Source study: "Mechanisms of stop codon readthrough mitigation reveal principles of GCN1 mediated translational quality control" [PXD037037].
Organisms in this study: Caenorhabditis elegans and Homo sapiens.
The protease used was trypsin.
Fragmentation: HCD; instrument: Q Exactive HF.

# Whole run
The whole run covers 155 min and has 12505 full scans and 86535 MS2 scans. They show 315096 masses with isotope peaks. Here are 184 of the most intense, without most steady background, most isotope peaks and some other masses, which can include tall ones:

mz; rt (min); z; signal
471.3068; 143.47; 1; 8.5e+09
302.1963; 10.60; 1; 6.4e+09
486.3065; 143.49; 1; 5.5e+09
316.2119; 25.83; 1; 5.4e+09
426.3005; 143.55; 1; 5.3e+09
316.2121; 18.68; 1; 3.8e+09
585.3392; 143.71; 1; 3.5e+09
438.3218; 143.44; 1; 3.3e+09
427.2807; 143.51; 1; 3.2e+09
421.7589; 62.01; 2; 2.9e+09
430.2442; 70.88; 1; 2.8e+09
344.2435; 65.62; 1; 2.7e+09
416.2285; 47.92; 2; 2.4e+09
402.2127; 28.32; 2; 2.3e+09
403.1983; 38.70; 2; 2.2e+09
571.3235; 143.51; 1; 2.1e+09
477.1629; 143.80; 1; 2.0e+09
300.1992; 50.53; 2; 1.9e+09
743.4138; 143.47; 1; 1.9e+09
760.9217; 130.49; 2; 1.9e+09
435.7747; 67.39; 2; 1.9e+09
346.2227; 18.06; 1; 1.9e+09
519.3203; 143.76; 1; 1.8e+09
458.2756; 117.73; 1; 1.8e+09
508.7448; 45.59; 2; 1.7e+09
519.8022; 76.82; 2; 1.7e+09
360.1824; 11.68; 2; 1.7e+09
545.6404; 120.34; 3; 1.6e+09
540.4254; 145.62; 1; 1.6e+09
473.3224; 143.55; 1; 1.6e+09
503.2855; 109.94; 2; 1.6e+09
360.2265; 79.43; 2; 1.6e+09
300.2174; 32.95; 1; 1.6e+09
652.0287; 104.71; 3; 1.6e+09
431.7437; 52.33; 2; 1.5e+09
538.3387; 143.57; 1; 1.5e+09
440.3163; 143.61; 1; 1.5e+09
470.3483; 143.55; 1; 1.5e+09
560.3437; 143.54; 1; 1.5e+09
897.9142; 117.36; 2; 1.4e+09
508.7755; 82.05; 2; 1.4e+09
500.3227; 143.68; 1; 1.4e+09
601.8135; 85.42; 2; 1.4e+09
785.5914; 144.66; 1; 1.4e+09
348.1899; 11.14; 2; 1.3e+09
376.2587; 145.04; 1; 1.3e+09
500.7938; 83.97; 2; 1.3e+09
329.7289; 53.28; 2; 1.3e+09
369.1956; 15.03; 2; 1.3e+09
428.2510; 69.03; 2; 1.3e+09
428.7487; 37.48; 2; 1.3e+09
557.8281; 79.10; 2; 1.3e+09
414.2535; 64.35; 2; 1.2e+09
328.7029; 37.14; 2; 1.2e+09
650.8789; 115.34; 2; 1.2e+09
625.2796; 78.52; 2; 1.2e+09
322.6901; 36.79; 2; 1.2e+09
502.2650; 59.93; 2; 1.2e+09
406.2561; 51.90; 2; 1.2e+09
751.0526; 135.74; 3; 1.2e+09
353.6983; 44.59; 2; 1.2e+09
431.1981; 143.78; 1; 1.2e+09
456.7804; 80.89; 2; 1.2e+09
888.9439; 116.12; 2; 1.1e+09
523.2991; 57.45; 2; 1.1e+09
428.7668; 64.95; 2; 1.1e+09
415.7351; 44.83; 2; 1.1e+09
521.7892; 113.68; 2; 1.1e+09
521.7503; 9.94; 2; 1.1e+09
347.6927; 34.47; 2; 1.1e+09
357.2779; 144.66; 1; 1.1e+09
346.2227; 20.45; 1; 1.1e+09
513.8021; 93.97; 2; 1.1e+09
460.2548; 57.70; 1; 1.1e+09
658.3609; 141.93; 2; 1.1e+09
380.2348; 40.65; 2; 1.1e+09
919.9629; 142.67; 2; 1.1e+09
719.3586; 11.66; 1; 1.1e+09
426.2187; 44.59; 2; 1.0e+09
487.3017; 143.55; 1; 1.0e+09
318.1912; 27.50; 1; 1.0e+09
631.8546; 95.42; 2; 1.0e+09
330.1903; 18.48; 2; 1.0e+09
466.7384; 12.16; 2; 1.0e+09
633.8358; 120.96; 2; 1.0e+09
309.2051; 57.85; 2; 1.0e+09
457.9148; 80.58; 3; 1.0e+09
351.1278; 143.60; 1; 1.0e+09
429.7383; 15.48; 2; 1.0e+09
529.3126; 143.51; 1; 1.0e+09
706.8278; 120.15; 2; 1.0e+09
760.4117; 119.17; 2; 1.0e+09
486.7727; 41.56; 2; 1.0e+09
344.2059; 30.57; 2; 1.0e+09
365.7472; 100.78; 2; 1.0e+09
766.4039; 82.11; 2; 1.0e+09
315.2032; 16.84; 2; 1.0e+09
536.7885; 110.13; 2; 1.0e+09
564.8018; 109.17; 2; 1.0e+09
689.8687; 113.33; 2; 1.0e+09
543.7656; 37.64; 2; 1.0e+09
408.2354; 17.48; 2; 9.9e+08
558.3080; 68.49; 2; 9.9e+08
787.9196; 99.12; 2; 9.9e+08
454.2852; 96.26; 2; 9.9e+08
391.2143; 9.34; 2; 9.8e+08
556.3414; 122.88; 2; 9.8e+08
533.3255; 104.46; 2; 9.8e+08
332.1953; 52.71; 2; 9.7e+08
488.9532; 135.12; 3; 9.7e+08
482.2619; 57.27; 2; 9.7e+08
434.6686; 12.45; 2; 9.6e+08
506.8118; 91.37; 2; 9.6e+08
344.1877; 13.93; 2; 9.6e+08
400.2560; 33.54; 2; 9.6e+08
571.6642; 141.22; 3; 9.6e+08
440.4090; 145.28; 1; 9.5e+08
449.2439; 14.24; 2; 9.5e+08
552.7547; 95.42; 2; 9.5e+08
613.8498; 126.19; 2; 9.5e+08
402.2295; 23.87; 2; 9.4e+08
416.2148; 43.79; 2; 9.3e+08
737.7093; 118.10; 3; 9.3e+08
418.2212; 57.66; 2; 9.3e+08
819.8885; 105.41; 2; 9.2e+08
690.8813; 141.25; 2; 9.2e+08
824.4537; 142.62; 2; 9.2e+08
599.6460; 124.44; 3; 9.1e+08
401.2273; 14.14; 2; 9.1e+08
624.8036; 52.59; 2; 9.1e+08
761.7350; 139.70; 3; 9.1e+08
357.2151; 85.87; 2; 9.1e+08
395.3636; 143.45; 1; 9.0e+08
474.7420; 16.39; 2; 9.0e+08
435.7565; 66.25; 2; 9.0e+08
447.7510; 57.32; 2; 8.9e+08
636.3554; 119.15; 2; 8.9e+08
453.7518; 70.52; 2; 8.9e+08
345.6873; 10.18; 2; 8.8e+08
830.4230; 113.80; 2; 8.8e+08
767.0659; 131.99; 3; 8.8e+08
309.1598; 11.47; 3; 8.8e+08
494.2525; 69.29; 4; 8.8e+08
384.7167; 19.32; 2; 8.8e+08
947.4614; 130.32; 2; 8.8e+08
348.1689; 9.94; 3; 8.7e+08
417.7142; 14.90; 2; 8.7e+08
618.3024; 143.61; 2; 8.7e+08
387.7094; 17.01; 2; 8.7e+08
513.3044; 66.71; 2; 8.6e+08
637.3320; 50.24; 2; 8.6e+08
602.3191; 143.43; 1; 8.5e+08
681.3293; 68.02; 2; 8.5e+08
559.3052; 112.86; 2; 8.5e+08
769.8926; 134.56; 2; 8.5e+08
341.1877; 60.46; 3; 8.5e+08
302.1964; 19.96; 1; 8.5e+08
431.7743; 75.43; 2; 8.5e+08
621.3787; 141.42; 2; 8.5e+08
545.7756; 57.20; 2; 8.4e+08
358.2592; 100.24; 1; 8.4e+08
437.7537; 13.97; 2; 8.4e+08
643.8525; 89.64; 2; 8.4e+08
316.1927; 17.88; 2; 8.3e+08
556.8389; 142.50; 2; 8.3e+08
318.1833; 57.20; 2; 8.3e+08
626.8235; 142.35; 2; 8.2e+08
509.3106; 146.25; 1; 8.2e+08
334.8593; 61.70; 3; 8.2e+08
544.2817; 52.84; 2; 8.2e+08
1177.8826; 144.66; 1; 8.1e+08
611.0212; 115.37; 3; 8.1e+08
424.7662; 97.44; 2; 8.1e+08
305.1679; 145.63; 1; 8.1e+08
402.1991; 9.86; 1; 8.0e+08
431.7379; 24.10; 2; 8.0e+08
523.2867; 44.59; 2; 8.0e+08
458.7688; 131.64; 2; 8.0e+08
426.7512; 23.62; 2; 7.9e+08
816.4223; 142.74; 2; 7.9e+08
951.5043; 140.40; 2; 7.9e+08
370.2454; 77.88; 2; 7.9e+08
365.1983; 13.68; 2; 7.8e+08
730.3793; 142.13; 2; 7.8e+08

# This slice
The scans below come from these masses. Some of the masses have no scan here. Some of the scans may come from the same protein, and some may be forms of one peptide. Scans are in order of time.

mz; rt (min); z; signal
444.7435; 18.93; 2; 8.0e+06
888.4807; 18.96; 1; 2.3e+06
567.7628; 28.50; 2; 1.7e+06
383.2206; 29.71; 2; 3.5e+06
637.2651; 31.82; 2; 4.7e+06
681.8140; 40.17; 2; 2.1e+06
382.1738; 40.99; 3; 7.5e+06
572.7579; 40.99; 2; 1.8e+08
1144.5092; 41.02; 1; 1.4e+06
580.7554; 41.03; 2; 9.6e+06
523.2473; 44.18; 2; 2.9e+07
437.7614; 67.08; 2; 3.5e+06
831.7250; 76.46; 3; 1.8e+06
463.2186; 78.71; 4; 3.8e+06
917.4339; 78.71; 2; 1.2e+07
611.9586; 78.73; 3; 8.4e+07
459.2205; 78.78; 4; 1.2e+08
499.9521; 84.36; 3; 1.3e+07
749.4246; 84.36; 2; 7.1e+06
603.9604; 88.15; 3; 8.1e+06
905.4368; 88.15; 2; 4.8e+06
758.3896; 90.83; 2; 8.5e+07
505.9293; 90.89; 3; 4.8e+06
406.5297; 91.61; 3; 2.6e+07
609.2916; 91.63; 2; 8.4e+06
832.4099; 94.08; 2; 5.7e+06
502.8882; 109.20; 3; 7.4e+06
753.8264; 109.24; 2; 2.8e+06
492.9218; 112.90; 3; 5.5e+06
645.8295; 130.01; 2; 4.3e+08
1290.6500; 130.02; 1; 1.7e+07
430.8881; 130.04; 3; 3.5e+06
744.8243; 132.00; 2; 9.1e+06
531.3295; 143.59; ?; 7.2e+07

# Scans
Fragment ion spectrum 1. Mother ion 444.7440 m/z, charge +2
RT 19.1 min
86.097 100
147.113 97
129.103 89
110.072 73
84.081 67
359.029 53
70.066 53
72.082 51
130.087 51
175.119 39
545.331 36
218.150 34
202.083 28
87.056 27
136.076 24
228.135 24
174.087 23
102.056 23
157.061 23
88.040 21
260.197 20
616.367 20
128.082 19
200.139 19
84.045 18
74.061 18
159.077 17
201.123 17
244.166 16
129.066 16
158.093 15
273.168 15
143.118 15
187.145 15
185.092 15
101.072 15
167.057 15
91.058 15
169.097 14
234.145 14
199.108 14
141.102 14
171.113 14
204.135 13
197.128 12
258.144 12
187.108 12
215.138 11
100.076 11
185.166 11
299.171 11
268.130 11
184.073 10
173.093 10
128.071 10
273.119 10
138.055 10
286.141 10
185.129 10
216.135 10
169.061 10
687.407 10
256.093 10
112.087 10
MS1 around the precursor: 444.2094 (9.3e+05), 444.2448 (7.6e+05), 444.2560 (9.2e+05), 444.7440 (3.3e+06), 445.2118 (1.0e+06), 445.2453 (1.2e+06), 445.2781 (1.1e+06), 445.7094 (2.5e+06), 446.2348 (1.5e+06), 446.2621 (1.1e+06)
Suggested sequence: NSAAPSTLK
Estimated confidence: 98%
Source protein: Probable ATP-dependent RNA helicase DDX55 homolog (ZK512.2, P34640)
Ion assignments: 70.066 = imm. P; 74.061 = imm. T; 84.081 = imm. K-NH3; 86.097 = imm. L/I; 87.056 = a1; 129.103 = y1-H2O; 130.087 = y1-NH3; 147.113 = y1; 174.087 = a2; 184.073 = b2-H2O; 202.083 = b2; 256.093 = b3-NH3; 260.197 = y2; 268.130 = internal-PST-H2O; 273.119 = b3; 273.168 = y5(2+); 286.141 = internal-PST; 545.331 = y5; 616.367 = y6; 687.407 = y7

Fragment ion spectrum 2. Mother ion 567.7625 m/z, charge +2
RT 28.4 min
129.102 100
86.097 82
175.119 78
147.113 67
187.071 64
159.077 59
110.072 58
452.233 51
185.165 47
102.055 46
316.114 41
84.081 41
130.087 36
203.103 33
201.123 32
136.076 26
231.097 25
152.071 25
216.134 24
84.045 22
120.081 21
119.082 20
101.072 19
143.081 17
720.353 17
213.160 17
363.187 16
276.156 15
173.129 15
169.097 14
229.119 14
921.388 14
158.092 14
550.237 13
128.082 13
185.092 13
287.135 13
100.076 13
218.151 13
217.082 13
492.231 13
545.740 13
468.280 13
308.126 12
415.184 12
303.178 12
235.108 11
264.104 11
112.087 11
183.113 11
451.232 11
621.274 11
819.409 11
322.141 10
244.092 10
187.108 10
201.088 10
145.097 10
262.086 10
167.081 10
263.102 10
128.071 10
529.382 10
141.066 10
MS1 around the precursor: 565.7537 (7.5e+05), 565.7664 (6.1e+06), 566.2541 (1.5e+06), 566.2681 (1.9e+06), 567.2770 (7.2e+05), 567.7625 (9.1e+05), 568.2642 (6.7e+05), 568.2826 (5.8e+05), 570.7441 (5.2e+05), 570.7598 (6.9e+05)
Suggested sequence: DAEVVEESKE
Estimated confidence: 99%
Source protein: SAP domain-containing ribonucleoprotein (ccar-1, A0A0S4XR43)
Ion assignments: 84.045 = imm. E-H2O; 84.081 = imm. K-NH3; 102.055 = imm. E; 159.077 = a2; 187.071 = b2; 276.156 = y2; 316.114 = b3; 363.187 = y3; 415.184 = b4; 492.231 = y4; 621.274 = y5; 819.409 = y7

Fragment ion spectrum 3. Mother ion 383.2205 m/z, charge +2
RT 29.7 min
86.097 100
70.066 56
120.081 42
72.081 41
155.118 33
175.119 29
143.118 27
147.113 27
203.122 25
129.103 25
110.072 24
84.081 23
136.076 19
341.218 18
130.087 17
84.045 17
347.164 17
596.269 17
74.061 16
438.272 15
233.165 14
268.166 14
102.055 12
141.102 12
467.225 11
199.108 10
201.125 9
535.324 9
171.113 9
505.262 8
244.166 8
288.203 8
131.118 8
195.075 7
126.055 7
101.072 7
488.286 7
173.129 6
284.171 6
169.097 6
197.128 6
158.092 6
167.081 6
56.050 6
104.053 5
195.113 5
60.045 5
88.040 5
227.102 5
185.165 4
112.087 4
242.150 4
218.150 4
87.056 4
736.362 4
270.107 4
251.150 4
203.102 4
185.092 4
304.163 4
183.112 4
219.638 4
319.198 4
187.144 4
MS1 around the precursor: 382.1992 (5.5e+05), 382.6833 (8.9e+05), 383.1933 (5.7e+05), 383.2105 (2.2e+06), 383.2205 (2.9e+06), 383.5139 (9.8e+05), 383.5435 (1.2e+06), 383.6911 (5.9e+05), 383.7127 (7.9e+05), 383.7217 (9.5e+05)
Suggested sequence: VMPPPPK
Estimated confidence: 98%
Source protein: SAP domain-containing ribonucleoprotein (ccar-1, A0A0S4XR43)
Ion assignments: 70.066 = imm. P; 72.081 = imm. V; 84.081 = imm. K-NH3; 104.053 = imm. M; 129.103 = y1-H2O; 130.087 = y1-NH3; 147.113 = y1; 203.122 = a2; 219.638 = y4(2+); 244.166 = y2; 268.166 = y5(2+); 341.218 = y3; 438.272 = y4; 535.324 = y5

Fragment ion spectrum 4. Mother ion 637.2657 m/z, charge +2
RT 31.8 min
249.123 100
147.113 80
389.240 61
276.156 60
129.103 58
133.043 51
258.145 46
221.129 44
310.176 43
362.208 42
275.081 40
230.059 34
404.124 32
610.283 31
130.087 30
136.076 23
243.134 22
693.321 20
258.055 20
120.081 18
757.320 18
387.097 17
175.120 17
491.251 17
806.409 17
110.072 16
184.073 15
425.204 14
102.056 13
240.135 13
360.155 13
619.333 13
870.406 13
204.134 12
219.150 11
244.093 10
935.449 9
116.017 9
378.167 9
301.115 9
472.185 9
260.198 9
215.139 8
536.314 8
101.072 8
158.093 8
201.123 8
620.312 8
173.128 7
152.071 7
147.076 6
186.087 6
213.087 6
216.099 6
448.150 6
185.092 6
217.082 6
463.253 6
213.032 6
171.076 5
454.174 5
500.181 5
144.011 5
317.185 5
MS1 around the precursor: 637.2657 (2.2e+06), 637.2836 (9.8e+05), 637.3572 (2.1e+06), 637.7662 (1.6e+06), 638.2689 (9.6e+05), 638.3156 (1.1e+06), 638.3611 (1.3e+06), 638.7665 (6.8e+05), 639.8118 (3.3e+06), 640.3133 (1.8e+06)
Suggested sequence: C[Carbamidomethyl]NELM[Oxidation]GQDYK
Estimated confidence: 99%
Source protein: Cytochrome oxidase c subunit VIb (cox-6b, Q9BL34)
Ion assignments: 101.072 = imm. Q; 102.056 = imm. E; 129.103 = y1-H2O; 130.087 = y1-NH3; 133.043 = a1; 136.076 = imm. Y; 147.113 = y1; 258.055 = b2-NH3; 275.081 = b2; 301.115 = internal-GQD; 310.176 = y2; 387.097 = b3-NH3; 404.124 = b3; 425.204 = y3; 448.150 = internal-M[Oxidation]GQD; 500.181 = b4-NH3; 610.283 = y5; 693.321 = y6-CH4SO; 757.320 = y6; 806.409 = y7-CH4SO; 870.406 = y7; 935.449 = y8-CH4SO

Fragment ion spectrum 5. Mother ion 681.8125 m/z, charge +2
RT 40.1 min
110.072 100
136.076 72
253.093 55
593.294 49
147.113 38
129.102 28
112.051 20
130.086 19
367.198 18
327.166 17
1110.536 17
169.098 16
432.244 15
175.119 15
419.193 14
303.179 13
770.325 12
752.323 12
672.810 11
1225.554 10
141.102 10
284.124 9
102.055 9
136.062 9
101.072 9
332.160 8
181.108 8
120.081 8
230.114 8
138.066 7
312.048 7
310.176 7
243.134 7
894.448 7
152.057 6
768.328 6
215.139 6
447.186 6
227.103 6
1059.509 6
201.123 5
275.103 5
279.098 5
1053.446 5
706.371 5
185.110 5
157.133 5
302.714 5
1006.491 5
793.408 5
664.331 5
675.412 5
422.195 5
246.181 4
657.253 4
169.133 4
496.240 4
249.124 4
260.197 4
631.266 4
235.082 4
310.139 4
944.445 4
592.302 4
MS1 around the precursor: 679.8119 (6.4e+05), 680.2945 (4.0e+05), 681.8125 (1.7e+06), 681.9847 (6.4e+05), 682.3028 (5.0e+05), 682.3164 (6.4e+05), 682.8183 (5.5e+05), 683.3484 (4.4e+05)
Suggested sequence: HDSETSLPEGYK
Estimated confidence: 99%
Source protein: Putative neurobeachin homolog (sel-2, Q19317)
Ion assignments: 102.055 = imm. E; 110.072 = imm. H; 129.102 = y1-H2O; 130.086 = y1-NH3; 136.076 = imm. Y; 147.113 = y1; 201.123 = internal-SL; 227.103 = internal-PE; 235.082 = b2-H2O; 253.093 = b2; 284.124 = internal-PEG; 310.176 = y2; 367.198 = y3; 447.186 = internal-PEGY; 496.240 = y4; 593.294 = y5; 657.253 = b6; 672.810 = precursor-H2O(2+); 706.371 = y6; 752.323 = b7-H2O; 770.325 = b7; 793.408 = y7; 894.448 = y8; 1053.446 = b10; 1110.536 = y10; 1225.554 = y11

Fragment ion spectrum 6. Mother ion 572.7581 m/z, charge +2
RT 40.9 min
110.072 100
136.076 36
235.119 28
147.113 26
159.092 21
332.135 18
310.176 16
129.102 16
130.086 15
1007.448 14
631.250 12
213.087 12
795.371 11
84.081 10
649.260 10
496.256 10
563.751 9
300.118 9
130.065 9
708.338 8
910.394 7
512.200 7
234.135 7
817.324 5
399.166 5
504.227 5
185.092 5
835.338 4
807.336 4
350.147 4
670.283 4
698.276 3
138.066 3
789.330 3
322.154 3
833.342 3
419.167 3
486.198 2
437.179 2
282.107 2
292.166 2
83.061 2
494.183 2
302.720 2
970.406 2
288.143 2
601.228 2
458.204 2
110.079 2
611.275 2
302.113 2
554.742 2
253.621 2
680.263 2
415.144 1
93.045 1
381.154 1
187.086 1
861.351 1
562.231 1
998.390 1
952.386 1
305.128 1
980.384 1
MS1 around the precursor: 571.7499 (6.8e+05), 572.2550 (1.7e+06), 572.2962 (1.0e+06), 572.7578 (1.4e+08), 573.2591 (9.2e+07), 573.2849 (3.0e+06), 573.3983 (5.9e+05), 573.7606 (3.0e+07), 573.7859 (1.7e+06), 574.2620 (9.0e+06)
Suggested sequence: HPDSPDWYK
Estimated confidence: 99%
Source protein: Cytochrome oxidase c subunit VIb (cox-6b, Q9BL34)
Ion assignments: 84.081 = imm. K-NH3; 110.072 = imm. H; 129.102 = y1-H2O; 130.086 = y1-NH3; 136.076 = imm. Y; 147.113 = y1; 159.092 = imm. W; 185.092 = internal-SP; 213.087 = internal-PD; 235.119 = b2; 282.107 = internal-PDS-H2O; 292.166 = y2-H2O; 300.118 = internal-PDS; 302.113 = internal-DW; 310.176 = y2; 322.154 = a3; 332.135 = b3-H2O; 350.147 = b3; 399.166 = internal-PDW; 415.144 = internal-DSPD; 419.167 = b4-H2O; 437.179 = b4; 486.198 = internal-SPDW; 496.256 = y3; 504.227 = y8(2+); 512.200 = internal-PDSPD; 562.231 = internal-PDWY; 563.751 = precursor-H2O(2+); 611.275 = y4; 631.250 = b6-H2O; 649.260 = b6; 698.276 = internal-PDSPDW; 708.338 = y5; 795.371 = y6; 817.324 = b7-H2O; 835.338 = b7; 910.394 = y7; 970.406 = a8; 980.384 = b8-H2O; 998.390 = b8; 1007.448 = y8

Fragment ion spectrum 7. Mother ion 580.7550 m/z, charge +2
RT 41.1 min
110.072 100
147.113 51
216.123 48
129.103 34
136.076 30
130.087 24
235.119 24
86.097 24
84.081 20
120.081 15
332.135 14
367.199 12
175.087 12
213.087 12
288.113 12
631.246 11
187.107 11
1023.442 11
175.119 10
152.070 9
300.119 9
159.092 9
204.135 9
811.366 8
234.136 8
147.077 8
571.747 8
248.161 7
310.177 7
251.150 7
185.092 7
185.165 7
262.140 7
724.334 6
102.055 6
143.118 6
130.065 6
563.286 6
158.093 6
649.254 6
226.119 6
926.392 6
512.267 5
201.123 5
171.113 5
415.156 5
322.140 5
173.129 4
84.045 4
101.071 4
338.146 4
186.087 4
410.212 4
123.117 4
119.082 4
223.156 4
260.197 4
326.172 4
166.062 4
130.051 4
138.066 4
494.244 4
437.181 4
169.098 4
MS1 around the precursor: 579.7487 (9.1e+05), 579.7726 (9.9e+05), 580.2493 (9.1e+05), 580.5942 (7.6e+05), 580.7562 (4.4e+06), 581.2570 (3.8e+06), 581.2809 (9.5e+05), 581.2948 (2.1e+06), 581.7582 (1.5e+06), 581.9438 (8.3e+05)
Relative to scan 6, this peptide measures about 15.99 Da heavier. Shared peaks include scan 6's b2, b4, b6, y1 and y2. Moved by the same mass: that scan's y5 to 724.334, y6 to 811.366, y7 to 926.392, y8 to 1023.442.
Suggested sequence: HPDSPDW[Oxidation]YK
Estimated confidence: 75%
Source protein: Cytochrome oxidase c subunit VIb (cox-6b, Q9BL34), if the peptide is right
Ion assignments: 84.081 = imm. K-NH3; 110.072 = imm. H; 129.103 = y1-H2O; 130.087 = y1-NH3; 136.076 = imm. Y; 147.113 = y1; 159.092 = imm. W; 185.092 = internal-SP; 213.087 = internal-PD; 235.119 = b2; 300.119 = internal-PDS; 310.177 = y2; 332.135 = b3-H2O; 437.181 = b4; 494.244 = y3-H2O; 571.747 = precursor-H2O(2+); 631.246 = b6-H2O; 649.254 = b6; 724.334 = y5; 811.366 = y6; 926.392 = y7; 1023.442 = y8

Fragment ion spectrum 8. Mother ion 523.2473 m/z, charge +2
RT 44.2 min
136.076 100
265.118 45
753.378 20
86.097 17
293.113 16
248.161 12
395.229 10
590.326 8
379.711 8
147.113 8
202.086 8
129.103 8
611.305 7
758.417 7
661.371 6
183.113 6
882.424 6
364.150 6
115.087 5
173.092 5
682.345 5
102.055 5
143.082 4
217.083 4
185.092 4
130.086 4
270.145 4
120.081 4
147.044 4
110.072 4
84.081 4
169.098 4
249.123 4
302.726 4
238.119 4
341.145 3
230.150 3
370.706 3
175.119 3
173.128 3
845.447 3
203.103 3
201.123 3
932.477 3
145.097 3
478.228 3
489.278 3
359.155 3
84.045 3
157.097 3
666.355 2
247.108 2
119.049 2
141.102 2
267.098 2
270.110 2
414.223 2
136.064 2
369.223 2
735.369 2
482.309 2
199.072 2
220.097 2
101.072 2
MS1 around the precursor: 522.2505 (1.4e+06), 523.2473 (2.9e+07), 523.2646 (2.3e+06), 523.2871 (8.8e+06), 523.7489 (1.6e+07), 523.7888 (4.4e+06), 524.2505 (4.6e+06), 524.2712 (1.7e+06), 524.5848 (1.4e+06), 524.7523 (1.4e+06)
Suggested sequence: YEAASEFTK
Estimated confidence: 99%
Source protein: DUF148 domain-containing protein (CELE_K02B7.3, O45637)
Ion assignments: 84.045 = imm. E-H2O; 84.081 = imm. K-NH3; 102.055 = imm. E; 115.087 = internal-AA-CO; 120.081 = imm. F; 129.103 = y1-H2O; 130.086 = y1-NH3; 136.076 = imm. Y; 143.082 = internal-AA; 147.113 = y1; 199.072 = internal-SE-H2O; 217.083 = internal-SE; 230.150 = y2-H2O; 248.161 = y2; 249.123 = internal-FT; 265.118 = a2; 293.113 = b2; 359.155 = internal-EAAS; 364.150 = b3; 395.229 = y3; 611.305 = y5; 682.345 = y6; 735.369 = y7-H2O; 753.378 = y7; 882.424 = y8
Probably mixed in: LSSPATLNSR (2+, m/z 523.29): 175.119 = y1; 201.123 = b2; 489.278 = y4; 590.326 = y5; 758.417 = y7; 845.447 = y8; 932.477 = y9

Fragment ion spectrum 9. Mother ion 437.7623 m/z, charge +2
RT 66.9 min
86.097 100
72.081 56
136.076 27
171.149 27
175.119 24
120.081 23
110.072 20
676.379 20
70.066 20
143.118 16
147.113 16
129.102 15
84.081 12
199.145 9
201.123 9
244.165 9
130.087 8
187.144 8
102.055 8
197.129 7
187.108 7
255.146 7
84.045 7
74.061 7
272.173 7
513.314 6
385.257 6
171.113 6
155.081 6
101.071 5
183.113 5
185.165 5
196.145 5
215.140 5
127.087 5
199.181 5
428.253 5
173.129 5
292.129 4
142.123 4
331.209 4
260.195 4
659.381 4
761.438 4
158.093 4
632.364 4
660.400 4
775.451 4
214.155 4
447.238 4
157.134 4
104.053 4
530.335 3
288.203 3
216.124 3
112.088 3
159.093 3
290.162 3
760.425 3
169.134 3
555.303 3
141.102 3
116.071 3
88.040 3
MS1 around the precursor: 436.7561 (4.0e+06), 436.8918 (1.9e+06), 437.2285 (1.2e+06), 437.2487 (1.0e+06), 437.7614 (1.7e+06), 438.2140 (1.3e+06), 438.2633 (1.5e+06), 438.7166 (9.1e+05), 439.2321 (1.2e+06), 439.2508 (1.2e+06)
Suggested sequence: VVYQLPR
Estimated confidence: 99%
Source protein: Putative neurobeachin homolog (sel-2, Q19317)
Ion assignments: 70.066 = imm. P; 72.081 = imm. V; 84.045 = imm. Q-NH3; 86.097 = imm. L/I; 101.071 = imm. Q; 112.088 = imm. R-NH3; 136.076 = imm. Y; 158.093 = y1-NH3; 171.149 = a2; 175.119 = y1; 199.145 = b2; 255.146 = y2-NH3; 272.173 = y2; 292.129 = internal-YQ; 385.257 = y3; 513.314 = y4; 676.379 = y5; 775.451 = y6

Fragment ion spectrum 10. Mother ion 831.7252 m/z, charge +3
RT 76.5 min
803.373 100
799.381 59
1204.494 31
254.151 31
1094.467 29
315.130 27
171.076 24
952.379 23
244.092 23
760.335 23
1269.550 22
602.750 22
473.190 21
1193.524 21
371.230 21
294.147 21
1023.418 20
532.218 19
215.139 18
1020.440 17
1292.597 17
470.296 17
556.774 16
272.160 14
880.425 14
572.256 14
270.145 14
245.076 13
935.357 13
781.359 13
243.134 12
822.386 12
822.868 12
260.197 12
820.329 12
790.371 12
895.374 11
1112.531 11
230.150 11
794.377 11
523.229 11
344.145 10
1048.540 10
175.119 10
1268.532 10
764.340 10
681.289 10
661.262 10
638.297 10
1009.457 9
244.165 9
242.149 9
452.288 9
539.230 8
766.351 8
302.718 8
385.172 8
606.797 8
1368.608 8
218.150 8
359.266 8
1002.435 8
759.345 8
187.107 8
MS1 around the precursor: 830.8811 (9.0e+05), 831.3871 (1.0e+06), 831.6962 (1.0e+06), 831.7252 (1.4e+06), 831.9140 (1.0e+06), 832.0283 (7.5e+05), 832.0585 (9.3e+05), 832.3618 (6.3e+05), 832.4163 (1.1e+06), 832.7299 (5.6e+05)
Suggested sequence: none found

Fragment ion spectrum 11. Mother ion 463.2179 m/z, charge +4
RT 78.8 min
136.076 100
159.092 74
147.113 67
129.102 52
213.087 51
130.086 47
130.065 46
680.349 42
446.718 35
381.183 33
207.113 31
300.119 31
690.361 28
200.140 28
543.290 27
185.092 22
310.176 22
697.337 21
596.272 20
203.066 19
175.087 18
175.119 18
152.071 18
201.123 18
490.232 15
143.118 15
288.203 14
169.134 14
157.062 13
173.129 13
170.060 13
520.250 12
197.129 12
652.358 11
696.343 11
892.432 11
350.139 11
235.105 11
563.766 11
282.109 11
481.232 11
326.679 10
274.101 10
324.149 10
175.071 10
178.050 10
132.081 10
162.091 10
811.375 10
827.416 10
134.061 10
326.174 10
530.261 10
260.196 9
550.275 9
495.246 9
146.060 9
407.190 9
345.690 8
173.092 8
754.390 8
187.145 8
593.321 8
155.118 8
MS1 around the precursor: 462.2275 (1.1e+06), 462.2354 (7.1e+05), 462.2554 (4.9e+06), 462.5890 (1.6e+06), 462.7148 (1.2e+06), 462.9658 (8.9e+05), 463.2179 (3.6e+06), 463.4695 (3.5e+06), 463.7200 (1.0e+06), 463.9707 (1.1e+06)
Suggested sequence: FSDALRHPDSPDW[Oxidation]YK
Estimated confidence: 50%
Other candidates: FSDALRHPDSP[Oxidation]DWYK, 20%
Source protein: Cytochrome oxidase c subunit VIb (cox-6b, Q9BL34), if the peptide is right
Ion assignments for the first candidate: 129.102 = y1-H2O; 130.086 = y1-NH3; 136.076 = imm. Y; 147.113 = y1; 159.092 = imm. W; 207.113 = a2; 235.105 = b2; 274.101 = internal-SDA; 282.109 = internal-PDS-H2O; 300.119 = internal-PDS; 310.176 = y2; 350.139 = b3; 520.250 = b9(2+); 563.766 = b10(2+); 690.361 = b6; 811.375 = y6; 827.416 = b7

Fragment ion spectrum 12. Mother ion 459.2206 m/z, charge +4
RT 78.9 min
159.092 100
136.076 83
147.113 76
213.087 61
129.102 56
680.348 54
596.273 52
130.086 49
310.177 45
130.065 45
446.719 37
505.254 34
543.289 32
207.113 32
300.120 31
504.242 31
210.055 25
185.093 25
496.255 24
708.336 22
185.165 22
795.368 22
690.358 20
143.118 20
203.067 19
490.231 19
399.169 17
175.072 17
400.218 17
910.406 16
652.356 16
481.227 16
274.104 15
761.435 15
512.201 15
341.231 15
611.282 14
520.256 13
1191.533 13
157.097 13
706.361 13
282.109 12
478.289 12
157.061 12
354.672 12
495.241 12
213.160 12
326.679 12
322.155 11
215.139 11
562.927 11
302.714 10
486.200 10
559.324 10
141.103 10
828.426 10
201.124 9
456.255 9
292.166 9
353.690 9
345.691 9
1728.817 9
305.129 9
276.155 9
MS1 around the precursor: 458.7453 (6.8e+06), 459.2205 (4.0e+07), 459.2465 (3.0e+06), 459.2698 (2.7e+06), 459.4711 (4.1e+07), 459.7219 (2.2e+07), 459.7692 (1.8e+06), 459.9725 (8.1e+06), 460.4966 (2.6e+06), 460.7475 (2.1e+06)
Against scan 6, the neutral mass is about 689.35 Da heavier. Shared peaks include scan 6's y1, y2, y3, y4, y5 and y6.
Suggested sequence: FSDALRHPDSPDWYK
Estimated confidence: 99%
Source protein: Cytochrome oxidase c subunit VIb (cox-6b, Q9BL34)
Ion assignments: 129.102 = y1-H2O; 130.086 = y1-NH3; 136.076 = imm. Y; 147.113 = y1; 159.092 = imm. W; 207.113 = a2; 274.104 = internal-SDA; 282.109 = internal-PDS-H2O; 292.166 = y2-H2O; 300.120 = internal-PDS; 310.177 = y2; 341.231 = internal-ALR; 354.672 = y5(2+); 399.169 = internal-PDW; 456.255 = internal-DALR; 478.289 = internal-ALRH; 486.200 = internal-SPDW; 496.255 = y3; 512.201 = internal-PDSPD; 520.256 = b9(2+); 611.282 = y4; 690.358 = b6; 708.336 = y5; 795.368 = y6

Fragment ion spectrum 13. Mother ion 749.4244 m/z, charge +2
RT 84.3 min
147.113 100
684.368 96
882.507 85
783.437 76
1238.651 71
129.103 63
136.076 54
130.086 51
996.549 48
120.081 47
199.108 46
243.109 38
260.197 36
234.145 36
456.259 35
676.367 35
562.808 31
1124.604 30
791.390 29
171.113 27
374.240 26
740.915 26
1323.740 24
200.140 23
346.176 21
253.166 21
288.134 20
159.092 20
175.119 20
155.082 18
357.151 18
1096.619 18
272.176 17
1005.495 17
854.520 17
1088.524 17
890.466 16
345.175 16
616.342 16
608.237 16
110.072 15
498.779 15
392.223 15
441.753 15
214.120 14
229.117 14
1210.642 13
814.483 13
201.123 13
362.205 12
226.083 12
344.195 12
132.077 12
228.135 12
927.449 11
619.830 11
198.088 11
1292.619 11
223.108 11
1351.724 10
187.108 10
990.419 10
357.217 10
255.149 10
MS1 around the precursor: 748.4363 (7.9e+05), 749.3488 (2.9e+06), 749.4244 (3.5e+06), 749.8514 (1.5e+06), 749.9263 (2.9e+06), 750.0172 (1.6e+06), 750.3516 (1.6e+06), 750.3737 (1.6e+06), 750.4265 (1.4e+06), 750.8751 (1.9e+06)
Suggested sequence: LRADLDVVNQNIK
Estimated confidence: 99%
Source protein: TOM1-like protein 2 (tmyb-1, Q95QX5)
Ion assignments: 129.103 = y1-H2O; 130.086 = y1-NH3; 147.113 = y1; 200.140 = internal-NI-CO; 201.123 = internal-DL-CO; 214.120 = internal-VN; 228.135 = internal-NI; 229.117 = internal-DL; 243.109 = internal-NQ; 253.166 = b2-NH3; 260.197 = y2; 357.151 = internal-NQN; 357.217 = y3-NH3; 374.240 = y3; 392.223 = b7(2+); 441.753 = b8(2+); 456.259 = b4; 498.779 = b9(2+); 562.808 = b10(2+); 616.342 = y5; 619.830 = b11(2+); 676.367 = b12(2+); 684.368 = b6; 740.915 = precursor-NH3(2+); 783.437 = b7; 814.483 = y7; 882.507 = b8; 996.549 = b9; 1096.619 = a10; 1124.604 = b10; 1210.642 = y11-H2O; 1238.651 = b11; 1323.740 = a12; 1351.724 = b12

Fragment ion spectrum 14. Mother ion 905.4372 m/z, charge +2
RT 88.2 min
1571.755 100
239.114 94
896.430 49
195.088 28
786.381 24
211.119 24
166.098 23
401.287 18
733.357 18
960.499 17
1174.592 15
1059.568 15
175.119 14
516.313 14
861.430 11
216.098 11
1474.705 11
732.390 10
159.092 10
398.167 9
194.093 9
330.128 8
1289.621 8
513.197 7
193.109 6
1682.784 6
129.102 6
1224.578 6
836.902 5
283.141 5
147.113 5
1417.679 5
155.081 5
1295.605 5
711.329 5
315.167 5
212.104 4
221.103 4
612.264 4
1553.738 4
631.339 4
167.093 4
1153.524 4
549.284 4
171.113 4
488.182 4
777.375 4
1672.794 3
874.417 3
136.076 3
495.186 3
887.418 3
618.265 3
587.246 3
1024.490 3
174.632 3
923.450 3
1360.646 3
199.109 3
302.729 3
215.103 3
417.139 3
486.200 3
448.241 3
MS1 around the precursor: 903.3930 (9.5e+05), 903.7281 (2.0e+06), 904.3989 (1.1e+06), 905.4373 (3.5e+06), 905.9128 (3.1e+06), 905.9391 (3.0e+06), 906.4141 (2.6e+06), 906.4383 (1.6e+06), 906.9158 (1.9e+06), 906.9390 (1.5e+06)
Suggested sequence: HTPGGADDVVETDDLIR
Estimated confidence: 99%
Source protein: SAP domain-containing ribonucleoprotein (ccar-1, A0A0S4XR43)
Ion assignments: 155.081 = internal-PG; 171.113 = internal-TP-CO; 175.119 = y1; 199.109 = internal-TP; 211.119 = a2; 212.104 = internal-PGG; 215.103 = internal-DV; 221.103 = b2-H2O; 239.114 = b2; 283.141 = internal-PGGA; 330.128 = internal-DDV; 398.167 = internal-PGGAD; 401.287 = y3; 513.197 = internal-PGGADD; 516.313 = y4; 618.265 = b7-H2O; 631.339 = y5; 732.390 = y6; 777.375 = y15-H2O(2+); 786.381 = y15(2+); 836.902 = y16(2+); 861.430 = y7; 896.430 = precursor-H2O(2+); 960.499 = y8; 1059.568 = y9; 1174.592 = y10; 1289.621 = y11; 1360.646 = y12; 1417.679 = y13; 1474.705 = y14; 1553.738 = y15-H2O; 1571.755 = y15; 1672.794 = y16

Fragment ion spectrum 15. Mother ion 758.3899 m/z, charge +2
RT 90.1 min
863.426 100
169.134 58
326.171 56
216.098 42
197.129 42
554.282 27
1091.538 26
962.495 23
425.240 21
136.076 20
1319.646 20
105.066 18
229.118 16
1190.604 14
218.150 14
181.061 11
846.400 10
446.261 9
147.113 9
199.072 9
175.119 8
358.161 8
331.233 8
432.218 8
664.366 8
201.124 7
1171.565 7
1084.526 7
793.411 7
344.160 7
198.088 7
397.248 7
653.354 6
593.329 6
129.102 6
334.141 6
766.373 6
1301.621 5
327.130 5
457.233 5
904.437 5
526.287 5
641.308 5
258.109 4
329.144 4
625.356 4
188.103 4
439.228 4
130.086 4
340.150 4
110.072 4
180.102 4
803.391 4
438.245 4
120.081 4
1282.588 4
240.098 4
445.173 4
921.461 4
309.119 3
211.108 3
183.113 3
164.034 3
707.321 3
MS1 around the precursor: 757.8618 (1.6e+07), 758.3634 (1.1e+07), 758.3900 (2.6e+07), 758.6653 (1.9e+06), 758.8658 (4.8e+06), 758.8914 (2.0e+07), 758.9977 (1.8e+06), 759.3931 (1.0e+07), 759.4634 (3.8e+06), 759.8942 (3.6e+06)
Suggested sequence: PVEVEVPPTTYER
Estimated confidence: 99%
Source protein: Cytochrome oxidase c subunit VIb (cox-6b, Q9BL34)
Ion assignments: 136.076 = imm. Y; 169.134 = a2; 175.119 = y1; 197.129 = b2; 201.124 = internal-VE-CO; 211.108 = internal-VE-H2O; 229.118 = internal-VE; 326.171 = b3; 340.150 = internal-EVE-H2O; 358.161 = internal-EVE; 397.248 = a4; 425.240 = b4; 432.218 = y7(2+); 457.233 = internal-VEVE; 526.287 = a5; 554.282 = b5; 625.356 = a6; 653.354 = b6; 766.373 = y6; 846.400 = y7-NH3; 863.426 = y7; 962.495 = y8; 1091.538 = y9; 1190.604 = y10; 1319.646 = y11
Probably mixed in: SQQSYQEAFDIAK (2+, m/z 757.86): 147.113 = y1; 216.098 = b2; 218.150 = y2; 331.233 = y3; 344.160 = b3; 446.261 = y4; 593.329 = y5; 664.366 = y6; 793.411 = y7; 1084.526 = y9; 1171.565 = y10

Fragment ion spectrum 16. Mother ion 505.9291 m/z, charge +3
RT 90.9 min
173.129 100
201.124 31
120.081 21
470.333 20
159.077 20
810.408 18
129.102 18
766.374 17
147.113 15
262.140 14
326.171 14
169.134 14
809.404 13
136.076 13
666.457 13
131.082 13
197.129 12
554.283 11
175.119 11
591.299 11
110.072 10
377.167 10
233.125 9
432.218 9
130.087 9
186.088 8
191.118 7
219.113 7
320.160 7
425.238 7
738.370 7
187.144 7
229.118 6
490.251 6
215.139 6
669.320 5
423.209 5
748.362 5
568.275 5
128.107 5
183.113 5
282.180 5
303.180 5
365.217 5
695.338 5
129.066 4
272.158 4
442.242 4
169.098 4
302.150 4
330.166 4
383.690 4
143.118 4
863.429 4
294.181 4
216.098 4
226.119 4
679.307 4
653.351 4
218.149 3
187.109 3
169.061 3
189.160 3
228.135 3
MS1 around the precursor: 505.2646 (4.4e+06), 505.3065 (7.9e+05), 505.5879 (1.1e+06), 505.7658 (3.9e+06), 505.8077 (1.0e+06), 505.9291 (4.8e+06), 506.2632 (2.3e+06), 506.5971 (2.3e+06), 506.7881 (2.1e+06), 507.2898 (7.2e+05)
The same neutral mass as scan 15, at another charge. Shared peaks include that scan's b3, b4, b5, b6, y1, y6, y7 and y7(2+).
Suggested sequence: PVEVEVPPTTYER
Estimated confidence: 99%
Source protein: Cytochrome oxidase c subunit VIb (cox-6b, Q9BL34)
Ion assignments: 136.076 = imm. Y; 169.134 = a2; 175.119 = y1; 197.129 = b2; 294.181 = internal-VPP; 326.171 = b3; 383.690 = y6(2+); 423.209 = y7-H2O(2+); 425.238 = b4; 432.218 = y7(2+); 554.283 = b5; 568.275 = y4; 653.351 = b6; 669.320 = y5; 748.362 = y6-H2O; 766.374 = y6; 863.429 = y7

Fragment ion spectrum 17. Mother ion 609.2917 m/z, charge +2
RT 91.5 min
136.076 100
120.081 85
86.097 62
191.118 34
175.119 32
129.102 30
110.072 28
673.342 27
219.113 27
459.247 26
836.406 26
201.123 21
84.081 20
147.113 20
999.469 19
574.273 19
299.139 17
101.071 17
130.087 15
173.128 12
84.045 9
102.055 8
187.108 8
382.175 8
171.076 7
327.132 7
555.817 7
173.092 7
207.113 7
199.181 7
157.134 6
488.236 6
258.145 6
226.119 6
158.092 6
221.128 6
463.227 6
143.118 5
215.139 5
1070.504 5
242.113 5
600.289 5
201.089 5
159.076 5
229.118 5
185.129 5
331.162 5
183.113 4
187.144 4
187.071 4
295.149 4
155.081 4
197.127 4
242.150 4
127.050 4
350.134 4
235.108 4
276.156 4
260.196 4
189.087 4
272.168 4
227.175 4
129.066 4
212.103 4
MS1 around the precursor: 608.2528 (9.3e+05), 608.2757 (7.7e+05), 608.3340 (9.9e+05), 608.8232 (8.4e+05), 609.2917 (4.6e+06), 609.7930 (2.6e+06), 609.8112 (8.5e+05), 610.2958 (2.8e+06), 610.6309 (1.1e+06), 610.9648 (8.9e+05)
Suggested sequence: FAYYVDFHR
Estimated confidence: 99%
Source protein: Cytochrome oxidase c subunit VIb (cox-6b, Q9BL34)
Ion assignments: 110.072 = imm. H; 120.081 = imm. F; 136.076 = imm. Y; 158.092 = y1-NH3; 175.119 = y1; 191.118 = a2; 207.113 = internal-AY-CO; 219.113 = b2; 235.108 = internal-AY; 295.149 = y2-NH3; 299.139 = internal-YY-CO; 327.132 = internal-YY; 382.175 = b3; 459.247 = y3; 574.273 = y4; 600.289 = precursor-H2O(2+); 673.342 = y5; 836.406 = y6; 999.469 = y7; 1070.504 = y8

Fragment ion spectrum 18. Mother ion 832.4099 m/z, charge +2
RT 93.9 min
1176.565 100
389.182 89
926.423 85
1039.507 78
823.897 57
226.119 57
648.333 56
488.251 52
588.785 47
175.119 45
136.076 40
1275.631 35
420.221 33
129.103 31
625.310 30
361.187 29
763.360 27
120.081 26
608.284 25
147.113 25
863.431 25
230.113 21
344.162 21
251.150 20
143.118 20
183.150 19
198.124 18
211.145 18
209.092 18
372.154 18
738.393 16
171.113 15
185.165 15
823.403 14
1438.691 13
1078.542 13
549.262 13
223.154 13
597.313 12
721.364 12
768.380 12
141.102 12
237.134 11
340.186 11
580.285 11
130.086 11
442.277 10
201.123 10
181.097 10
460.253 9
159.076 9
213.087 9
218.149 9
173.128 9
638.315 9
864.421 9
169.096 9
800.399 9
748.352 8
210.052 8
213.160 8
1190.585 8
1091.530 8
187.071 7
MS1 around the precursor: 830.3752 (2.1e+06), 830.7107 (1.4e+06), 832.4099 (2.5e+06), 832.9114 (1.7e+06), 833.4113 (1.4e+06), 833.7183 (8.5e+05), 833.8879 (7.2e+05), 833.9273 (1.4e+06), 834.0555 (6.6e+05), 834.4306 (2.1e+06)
Suggested sequence: M[Oxidation]PVEVEVPPTTYER as its M+1 isotope
Estimated confidence: 25%
Other candidates: MP[Oxidation]VEVEVPPTTYER as its M+1 isotope, 5%
Source protein: Cytochrome oxidase c subunit VIb (cox-6b, Q9BL34), if the peptide is right
Ion assignments for the first candidate: 136.076 = imm. Y; 175.119 = y1; 181.097 = b2-CH4SO; 344.162 = b3; 748.352 = y6-H2O; 800.399 = b7; 823.403 = precursor-NH3(2+); 863.431 = y7; 1091.530 = y9; 1190.585 = y10

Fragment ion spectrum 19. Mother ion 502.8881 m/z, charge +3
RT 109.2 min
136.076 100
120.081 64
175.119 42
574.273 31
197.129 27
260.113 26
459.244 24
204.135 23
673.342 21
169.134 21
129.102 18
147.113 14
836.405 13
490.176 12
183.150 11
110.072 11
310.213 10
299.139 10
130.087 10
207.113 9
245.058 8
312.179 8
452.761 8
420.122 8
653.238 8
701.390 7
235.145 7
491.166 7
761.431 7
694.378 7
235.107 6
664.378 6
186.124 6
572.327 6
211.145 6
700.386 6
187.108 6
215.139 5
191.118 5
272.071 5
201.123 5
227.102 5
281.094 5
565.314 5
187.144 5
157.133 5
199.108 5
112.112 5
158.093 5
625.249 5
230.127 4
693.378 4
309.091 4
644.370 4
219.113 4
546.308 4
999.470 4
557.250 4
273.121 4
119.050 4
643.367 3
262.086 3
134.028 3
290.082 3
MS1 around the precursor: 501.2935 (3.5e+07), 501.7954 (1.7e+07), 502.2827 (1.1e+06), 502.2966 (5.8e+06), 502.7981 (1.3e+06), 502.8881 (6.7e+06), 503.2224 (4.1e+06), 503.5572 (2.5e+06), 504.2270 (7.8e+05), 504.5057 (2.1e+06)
Against scan 17, the neutral mass is about 289.07 Da heavier. The peaks in common include that scan's y1, y3, y4, y5, y6 and y7.
Suggested sequence: Q[Deamidated]C[Carbamidomethyl]FAYYVDFHR
Estimated confidence: 95%
Source protein: Cytochrome oxidase c subunit VIb (cox-6b, Q9BL34)
Ion assignments: 110.072 = imm. H; 120.081 = imm. F; 136.076 = imm. Y; 158.093 = y1-NH3; 175.119 = y1; 191.118 = internal-FA-CO; 207.113 = internal-AY-CO; 219.113 = internal-FA; 230.127 = y3(2+); 235.107 = internal-AY; 262.086 = a2; 272.071 = b2-H2O; 290.082 = b2; 312.179 = y2; 420.122 = b3-NH3; 459.244 = y3; 490.176 = b4-H2O; 557.250 = y4-NH3; 574.273 = y4; 653.238 = b5-H2O; 673.342 = y5; 836.405 = y6; 999.470 = y7

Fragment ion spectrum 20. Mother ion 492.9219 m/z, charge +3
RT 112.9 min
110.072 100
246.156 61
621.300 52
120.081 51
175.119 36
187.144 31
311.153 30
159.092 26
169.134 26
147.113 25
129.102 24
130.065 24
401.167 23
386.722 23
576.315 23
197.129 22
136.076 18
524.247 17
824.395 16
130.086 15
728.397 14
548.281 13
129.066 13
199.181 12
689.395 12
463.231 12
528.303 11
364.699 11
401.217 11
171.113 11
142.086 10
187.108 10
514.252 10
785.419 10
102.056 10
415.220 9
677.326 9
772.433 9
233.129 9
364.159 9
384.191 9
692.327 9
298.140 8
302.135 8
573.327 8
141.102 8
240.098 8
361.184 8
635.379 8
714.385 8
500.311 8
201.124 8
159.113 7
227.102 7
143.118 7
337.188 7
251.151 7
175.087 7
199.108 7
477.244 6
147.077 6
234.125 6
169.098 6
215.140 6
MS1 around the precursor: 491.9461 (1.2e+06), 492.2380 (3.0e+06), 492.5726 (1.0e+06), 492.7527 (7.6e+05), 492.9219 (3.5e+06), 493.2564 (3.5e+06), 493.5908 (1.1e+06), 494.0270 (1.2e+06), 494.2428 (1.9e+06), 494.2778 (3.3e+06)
Suggested sequence: K[Carboxymethyl]DLLWAAPYDAR
Estimated confidence: 70%
Source protein: Cytochrome oxidase c subunit VIb (cox-6b, Q9BL34), if the peptide is right
Ion assignments: 136.076 = imm. Y; 159.092 = imm. W; 159.113 = a1; 175.119 = y1; 199.108 = b3-H2O(2+); 246.156 = y2; 302.135 = b2; 311.153 = y5(2+); 361.184 = y3; 415.220 = b3; 500.311 = a4; 524.247 = y4; 528.303 = b4; 621.300 = y5; 714.385 = b5; 785.419 = b6

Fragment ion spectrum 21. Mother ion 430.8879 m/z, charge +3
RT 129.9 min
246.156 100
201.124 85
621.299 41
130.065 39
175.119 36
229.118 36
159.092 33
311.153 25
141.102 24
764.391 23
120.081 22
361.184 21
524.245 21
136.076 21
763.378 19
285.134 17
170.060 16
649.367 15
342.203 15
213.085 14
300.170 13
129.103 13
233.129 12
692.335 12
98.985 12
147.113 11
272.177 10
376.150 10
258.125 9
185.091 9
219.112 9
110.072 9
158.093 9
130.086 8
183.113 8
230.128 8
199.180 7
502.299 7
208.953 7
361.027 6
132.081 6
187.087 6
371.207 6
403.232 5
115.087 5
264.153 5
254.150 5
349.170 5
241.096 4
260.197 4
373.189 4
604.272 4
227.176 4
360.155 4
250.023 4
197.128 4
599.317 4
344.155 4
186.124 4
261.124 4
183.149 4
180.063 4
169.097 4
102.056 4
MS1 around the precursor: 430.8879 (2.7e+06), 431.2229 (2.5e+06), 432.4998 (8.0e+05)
Suggested sequence: DLLWAAPYDAR
Estimated confidence: 99%
Source protein: Cytochrome oxidase c subunit VIb (cox-6b, Q9BL34)
Ion assignments: 136.076 = imm. Y; 141.102 = internal-AP-CO; 158.093 = y1-NH3; 159.092 = imm. W; 169.097 = internal-AP; 175.119 = y1; 199.180 = internal-LL-CO; 201.124 = a2; 227.176 = internal-LL; 229.118 = b2; 230.128 = internal-WA-CO; 233.129 = internal-PY-CO; 246.156 = y2; 258.125 = internal-WA; 261.124 = internal-PY; 272.177 = internal-LW-CO; 300.170 = internal-LW; 311.153 = y5(2+); 342.203 = b3; 344.155 = y3-NH3; 361.184 = y3; 371.207 = internal-LWA; 373.189 = y7-H2O(2+); 376.150 = internal-PYD; 524.245 = y4; 599.317 = b5; 604.272 = y5-NH3; 621.299 = y5; 692.335 = y6; 763.378 = y7

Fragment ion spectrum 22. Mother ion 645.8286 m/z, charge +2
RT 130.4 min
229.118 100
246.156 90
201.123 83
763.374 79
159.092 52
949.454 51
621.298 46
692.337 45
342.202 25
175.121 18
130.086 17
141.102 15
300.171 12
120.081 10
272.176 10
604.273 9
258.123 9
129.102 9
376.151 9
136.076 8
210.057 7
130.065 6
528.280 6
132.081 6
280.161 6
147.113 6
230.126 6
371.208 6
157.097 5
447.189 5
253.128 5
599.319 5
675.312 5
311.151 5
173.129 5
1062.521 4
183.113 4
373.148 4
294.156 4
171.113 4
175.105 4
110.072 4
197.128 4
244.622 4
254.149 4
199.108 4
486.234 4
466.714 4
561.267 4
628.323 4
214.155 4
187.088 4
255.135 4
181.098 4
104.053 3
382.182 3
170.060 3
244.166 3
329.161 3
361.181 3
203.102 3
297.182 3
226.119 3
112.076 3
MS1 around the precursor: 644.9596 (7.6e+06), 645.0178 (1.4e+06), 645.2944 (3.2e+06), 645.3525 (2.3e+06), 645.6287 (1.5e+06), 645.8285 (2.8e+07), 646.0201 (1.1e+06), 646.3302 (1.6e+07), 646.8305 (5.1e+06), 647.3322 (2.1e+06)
The same neutral mass as scan 21, at another charge. The peaks in common include scan 21's b5, y1, y2, y3, y5, y5(2+), y6 and y7.
Suggested sequence: DLLWAAPYDAR
Estimated confidence: 99%
Source protein: Cytochrome oxidase c subunit VIb (cox-6b, Q9BL34)
Ion assignments: 136.076 = imm. Y; 159.092 = imm. W; 175.121 = y1; 201.123 = a2; 229.118 = b2; 246.156 = y2; 258.123 = internal-WA; 272.176 = internal-LW-CO; 300.171 = internal-LW; 311.151 = y5(2+); 329.161 = internal-WAA; 342.202 = b3; 361.181 = y3; 371.208 = internal-LWA; 376.151 = internal-PYD; 447.189 = internal-APYD; 466.714 = y8-NH3(2+); 528.280 = b4; 599.319 = b5; 604.273 = y5-NH3; 621.298 = y5; 675.312 = y6-NH3; 692.337 = y6; 763.374 = y7; 949.454 = y8

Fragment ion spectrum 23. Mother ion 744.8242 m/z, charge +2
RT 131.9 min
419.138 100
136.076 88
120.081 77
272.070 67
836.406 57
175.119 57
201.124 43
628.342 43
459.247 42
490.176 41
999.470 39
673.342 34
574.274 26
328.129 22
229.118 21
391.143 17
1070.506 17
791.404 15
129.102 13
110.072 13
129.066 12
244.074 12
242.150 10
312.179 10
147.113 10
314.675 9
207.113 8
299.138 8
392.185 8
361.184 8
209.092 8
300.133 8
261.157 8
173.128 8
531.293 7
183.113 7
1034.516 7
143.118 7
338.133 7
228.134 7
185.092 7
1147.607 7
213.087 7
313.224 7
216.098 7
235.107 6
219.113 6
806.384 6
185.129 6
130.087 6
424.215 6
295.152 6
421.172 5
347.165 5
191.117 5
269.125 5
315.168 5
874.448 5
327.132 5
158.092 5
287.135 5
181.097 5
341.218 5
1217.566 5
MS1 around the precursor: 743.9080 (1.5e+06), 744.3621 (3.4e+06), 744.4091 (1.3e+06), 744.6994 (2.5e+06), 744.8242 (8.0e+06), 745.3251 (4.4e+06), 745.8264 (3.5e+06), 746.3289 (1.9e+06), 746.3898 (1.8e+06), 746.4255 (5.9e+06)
Against scan 19, the neutral mass is about 18.01 Da lighter. Recurring here: that scan's y1, y2, y3, y4, y5, y6 and y7. Shifted by that mass: that scan's b2 to 272.070.
Suggested sequence: [Gln->pyro-Glu]-QC[Carbamidomethyl]FAYYVDFHR
Estimated confidence: 99%
Source protein: Cytochrome oxidase c subunit VIb (cox-6b, Q9BL34)
Ion assignments: 110.072 = imm. H; 120.081 = imm. F; 136.076 = imm. Y; 158.092 = y1-NH3; 175.119 = y1; 191.117 = internal-FA-CO; 207.113 = internal-AY-CO; 219.113 = internal-FA; 235.107 = internal-AY; 244.074 = a2; 272.070 = b2; 295.152 = y2-NH3; 299.138 = internal-YY-CO; 312.179 = y2; 327.132 = internal-YY; 391.143 = a3; 419.138 = b3; 459.247 = y3; 490.176 = b4; 574.274 = y4; 673.342 = y5; 836.406 = y6; 999.470 = y7; 1070.506 = y8; 1217.566 = y9
Probably mixed in: DLYANTVLSGGTTM[Oxidation]YPGIADR (3+, m/z 744.36): 229.118 = b2; 361.184 = y3; 392.185 = b3; 531.293 = y5; 628.342 = y6; 791.404 = y7; 1034.516 = b10

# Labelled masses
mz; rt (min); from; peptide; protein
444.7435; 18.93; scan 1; NSAAPSTLK; ZK512.2
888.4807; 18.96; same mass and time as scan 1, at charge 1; NSAAPSTLK; ZK512.2
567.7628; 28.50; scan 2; DAEVVEESKE; ccar-1
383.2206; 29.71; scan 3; VMPPPPK; ccar-1
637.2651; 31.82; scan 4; C[Carbamidomethyl]NELM[Oxidation]GQDYK; cox-6b
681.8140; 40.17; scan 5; HDSETSLPEGYK; sel-2
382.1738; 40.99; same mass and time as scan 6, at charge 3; HPDSPDWYK; cox-6b
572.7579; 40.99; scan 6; HPDSPDWYK; cox-6b
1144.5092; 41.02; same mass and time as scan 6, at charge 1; HPDSPDWYK; cox-6b
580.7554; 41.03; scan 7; HPDSPDW[Oxidation]YK (uncertain); cox-6b, if the peptide is right
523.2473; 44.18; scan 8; YEAASEFTK; DUF148 domain-containing protein (O45637)
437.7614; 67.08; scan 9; VVYQLPR; sel-2
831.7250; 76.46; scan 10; unknown; -
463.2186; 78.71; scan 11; FSDALRHPDSPDW[Oxidation]YK (only a guess); cox-6b, if the peptide is right
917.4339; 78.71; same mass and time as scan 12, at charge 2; FSDALRHPDSPDWYK; cox-6b
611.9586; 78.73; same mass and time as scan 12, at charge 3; FSDALRHPDSPDWYK; cox-6b
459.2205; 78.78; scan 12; FSDALRHPDSPDWYK; cox-6b
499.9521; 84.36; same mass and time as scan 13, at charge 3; LRADLDVVNQNIK; tmyb-1
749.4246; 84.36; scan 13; LRADLDVVNQNIK; tmyb-1
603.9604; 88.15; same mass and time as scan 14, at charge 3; HTPGGADDVVETDDLIR; ccar-1
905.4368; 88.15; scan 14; HTPGGADDVVETDDLIR; ccar-1
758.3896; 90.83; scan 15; PVEVEVPPTTYER; cox-6b
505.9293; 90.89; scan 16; PVEVEVPPTTYER; cox-6b
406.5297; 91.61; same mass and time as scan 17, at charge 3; FAYYVDFHR; cox-6b
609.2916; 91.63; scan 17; FAYYVDFHR; cox-6b
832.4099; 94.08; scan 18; M[Oxidation]PVEVEVPPTTYER as its M+1 isotope (only a guess); cox-6b, if the peptide is right
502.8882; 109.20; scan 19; Q[Deamidated]C[Carbamidomethyl]FAYYVDFHR; cox-6b
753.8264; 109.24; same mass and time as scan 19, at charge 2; Q[Deamidated]C[Carbamidomethyl]FAYYVDFHR; cox-6b
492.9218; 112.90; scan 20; K[Carboxymethyl]DLLWAAPYDAR (uncertain); cox-6b, if the peptide is right
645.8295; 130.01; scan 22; DLLWAAPYDAR; cox-6b
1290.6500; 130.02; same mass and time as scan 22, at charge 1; DLLWAAPYDAR; cox-6b
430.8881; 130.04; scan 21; DLLWAAPYDAR; cox-6b
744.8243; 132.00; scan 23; [Gln->pyro-Glu]-QC[Carbamidomethyl]FAYYVDFHR; cox-6b
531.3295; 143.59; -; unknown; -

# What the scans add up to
- Scans 2, 3 and 14: 3 peptides of SAP domain-containing ribonucleoprotein (ccar-1, A0A0S4XR43). These scans cover residues 987-1003, 1138-1144 and 1206-1215 of its 1215 residues.
- Scans 4, 6, 12, 15, 16, 17, 19, 21, 22 and 23: 7 peptides of Cytochrome oxidase c subunit VIb (cox-6b, Q9BL34). These scans cover residues 2-14, 22-36, 46-56 and 65-85 of its 121 residues. Scans 7, 11, 18 and 20 may belong here too.
- Scans 5 and 9: 2 peptides of Putative neurobeachin homolog (sel-2, Q19317). These scans cover residues 491-502 and 1793-1799 of its 2507 residues.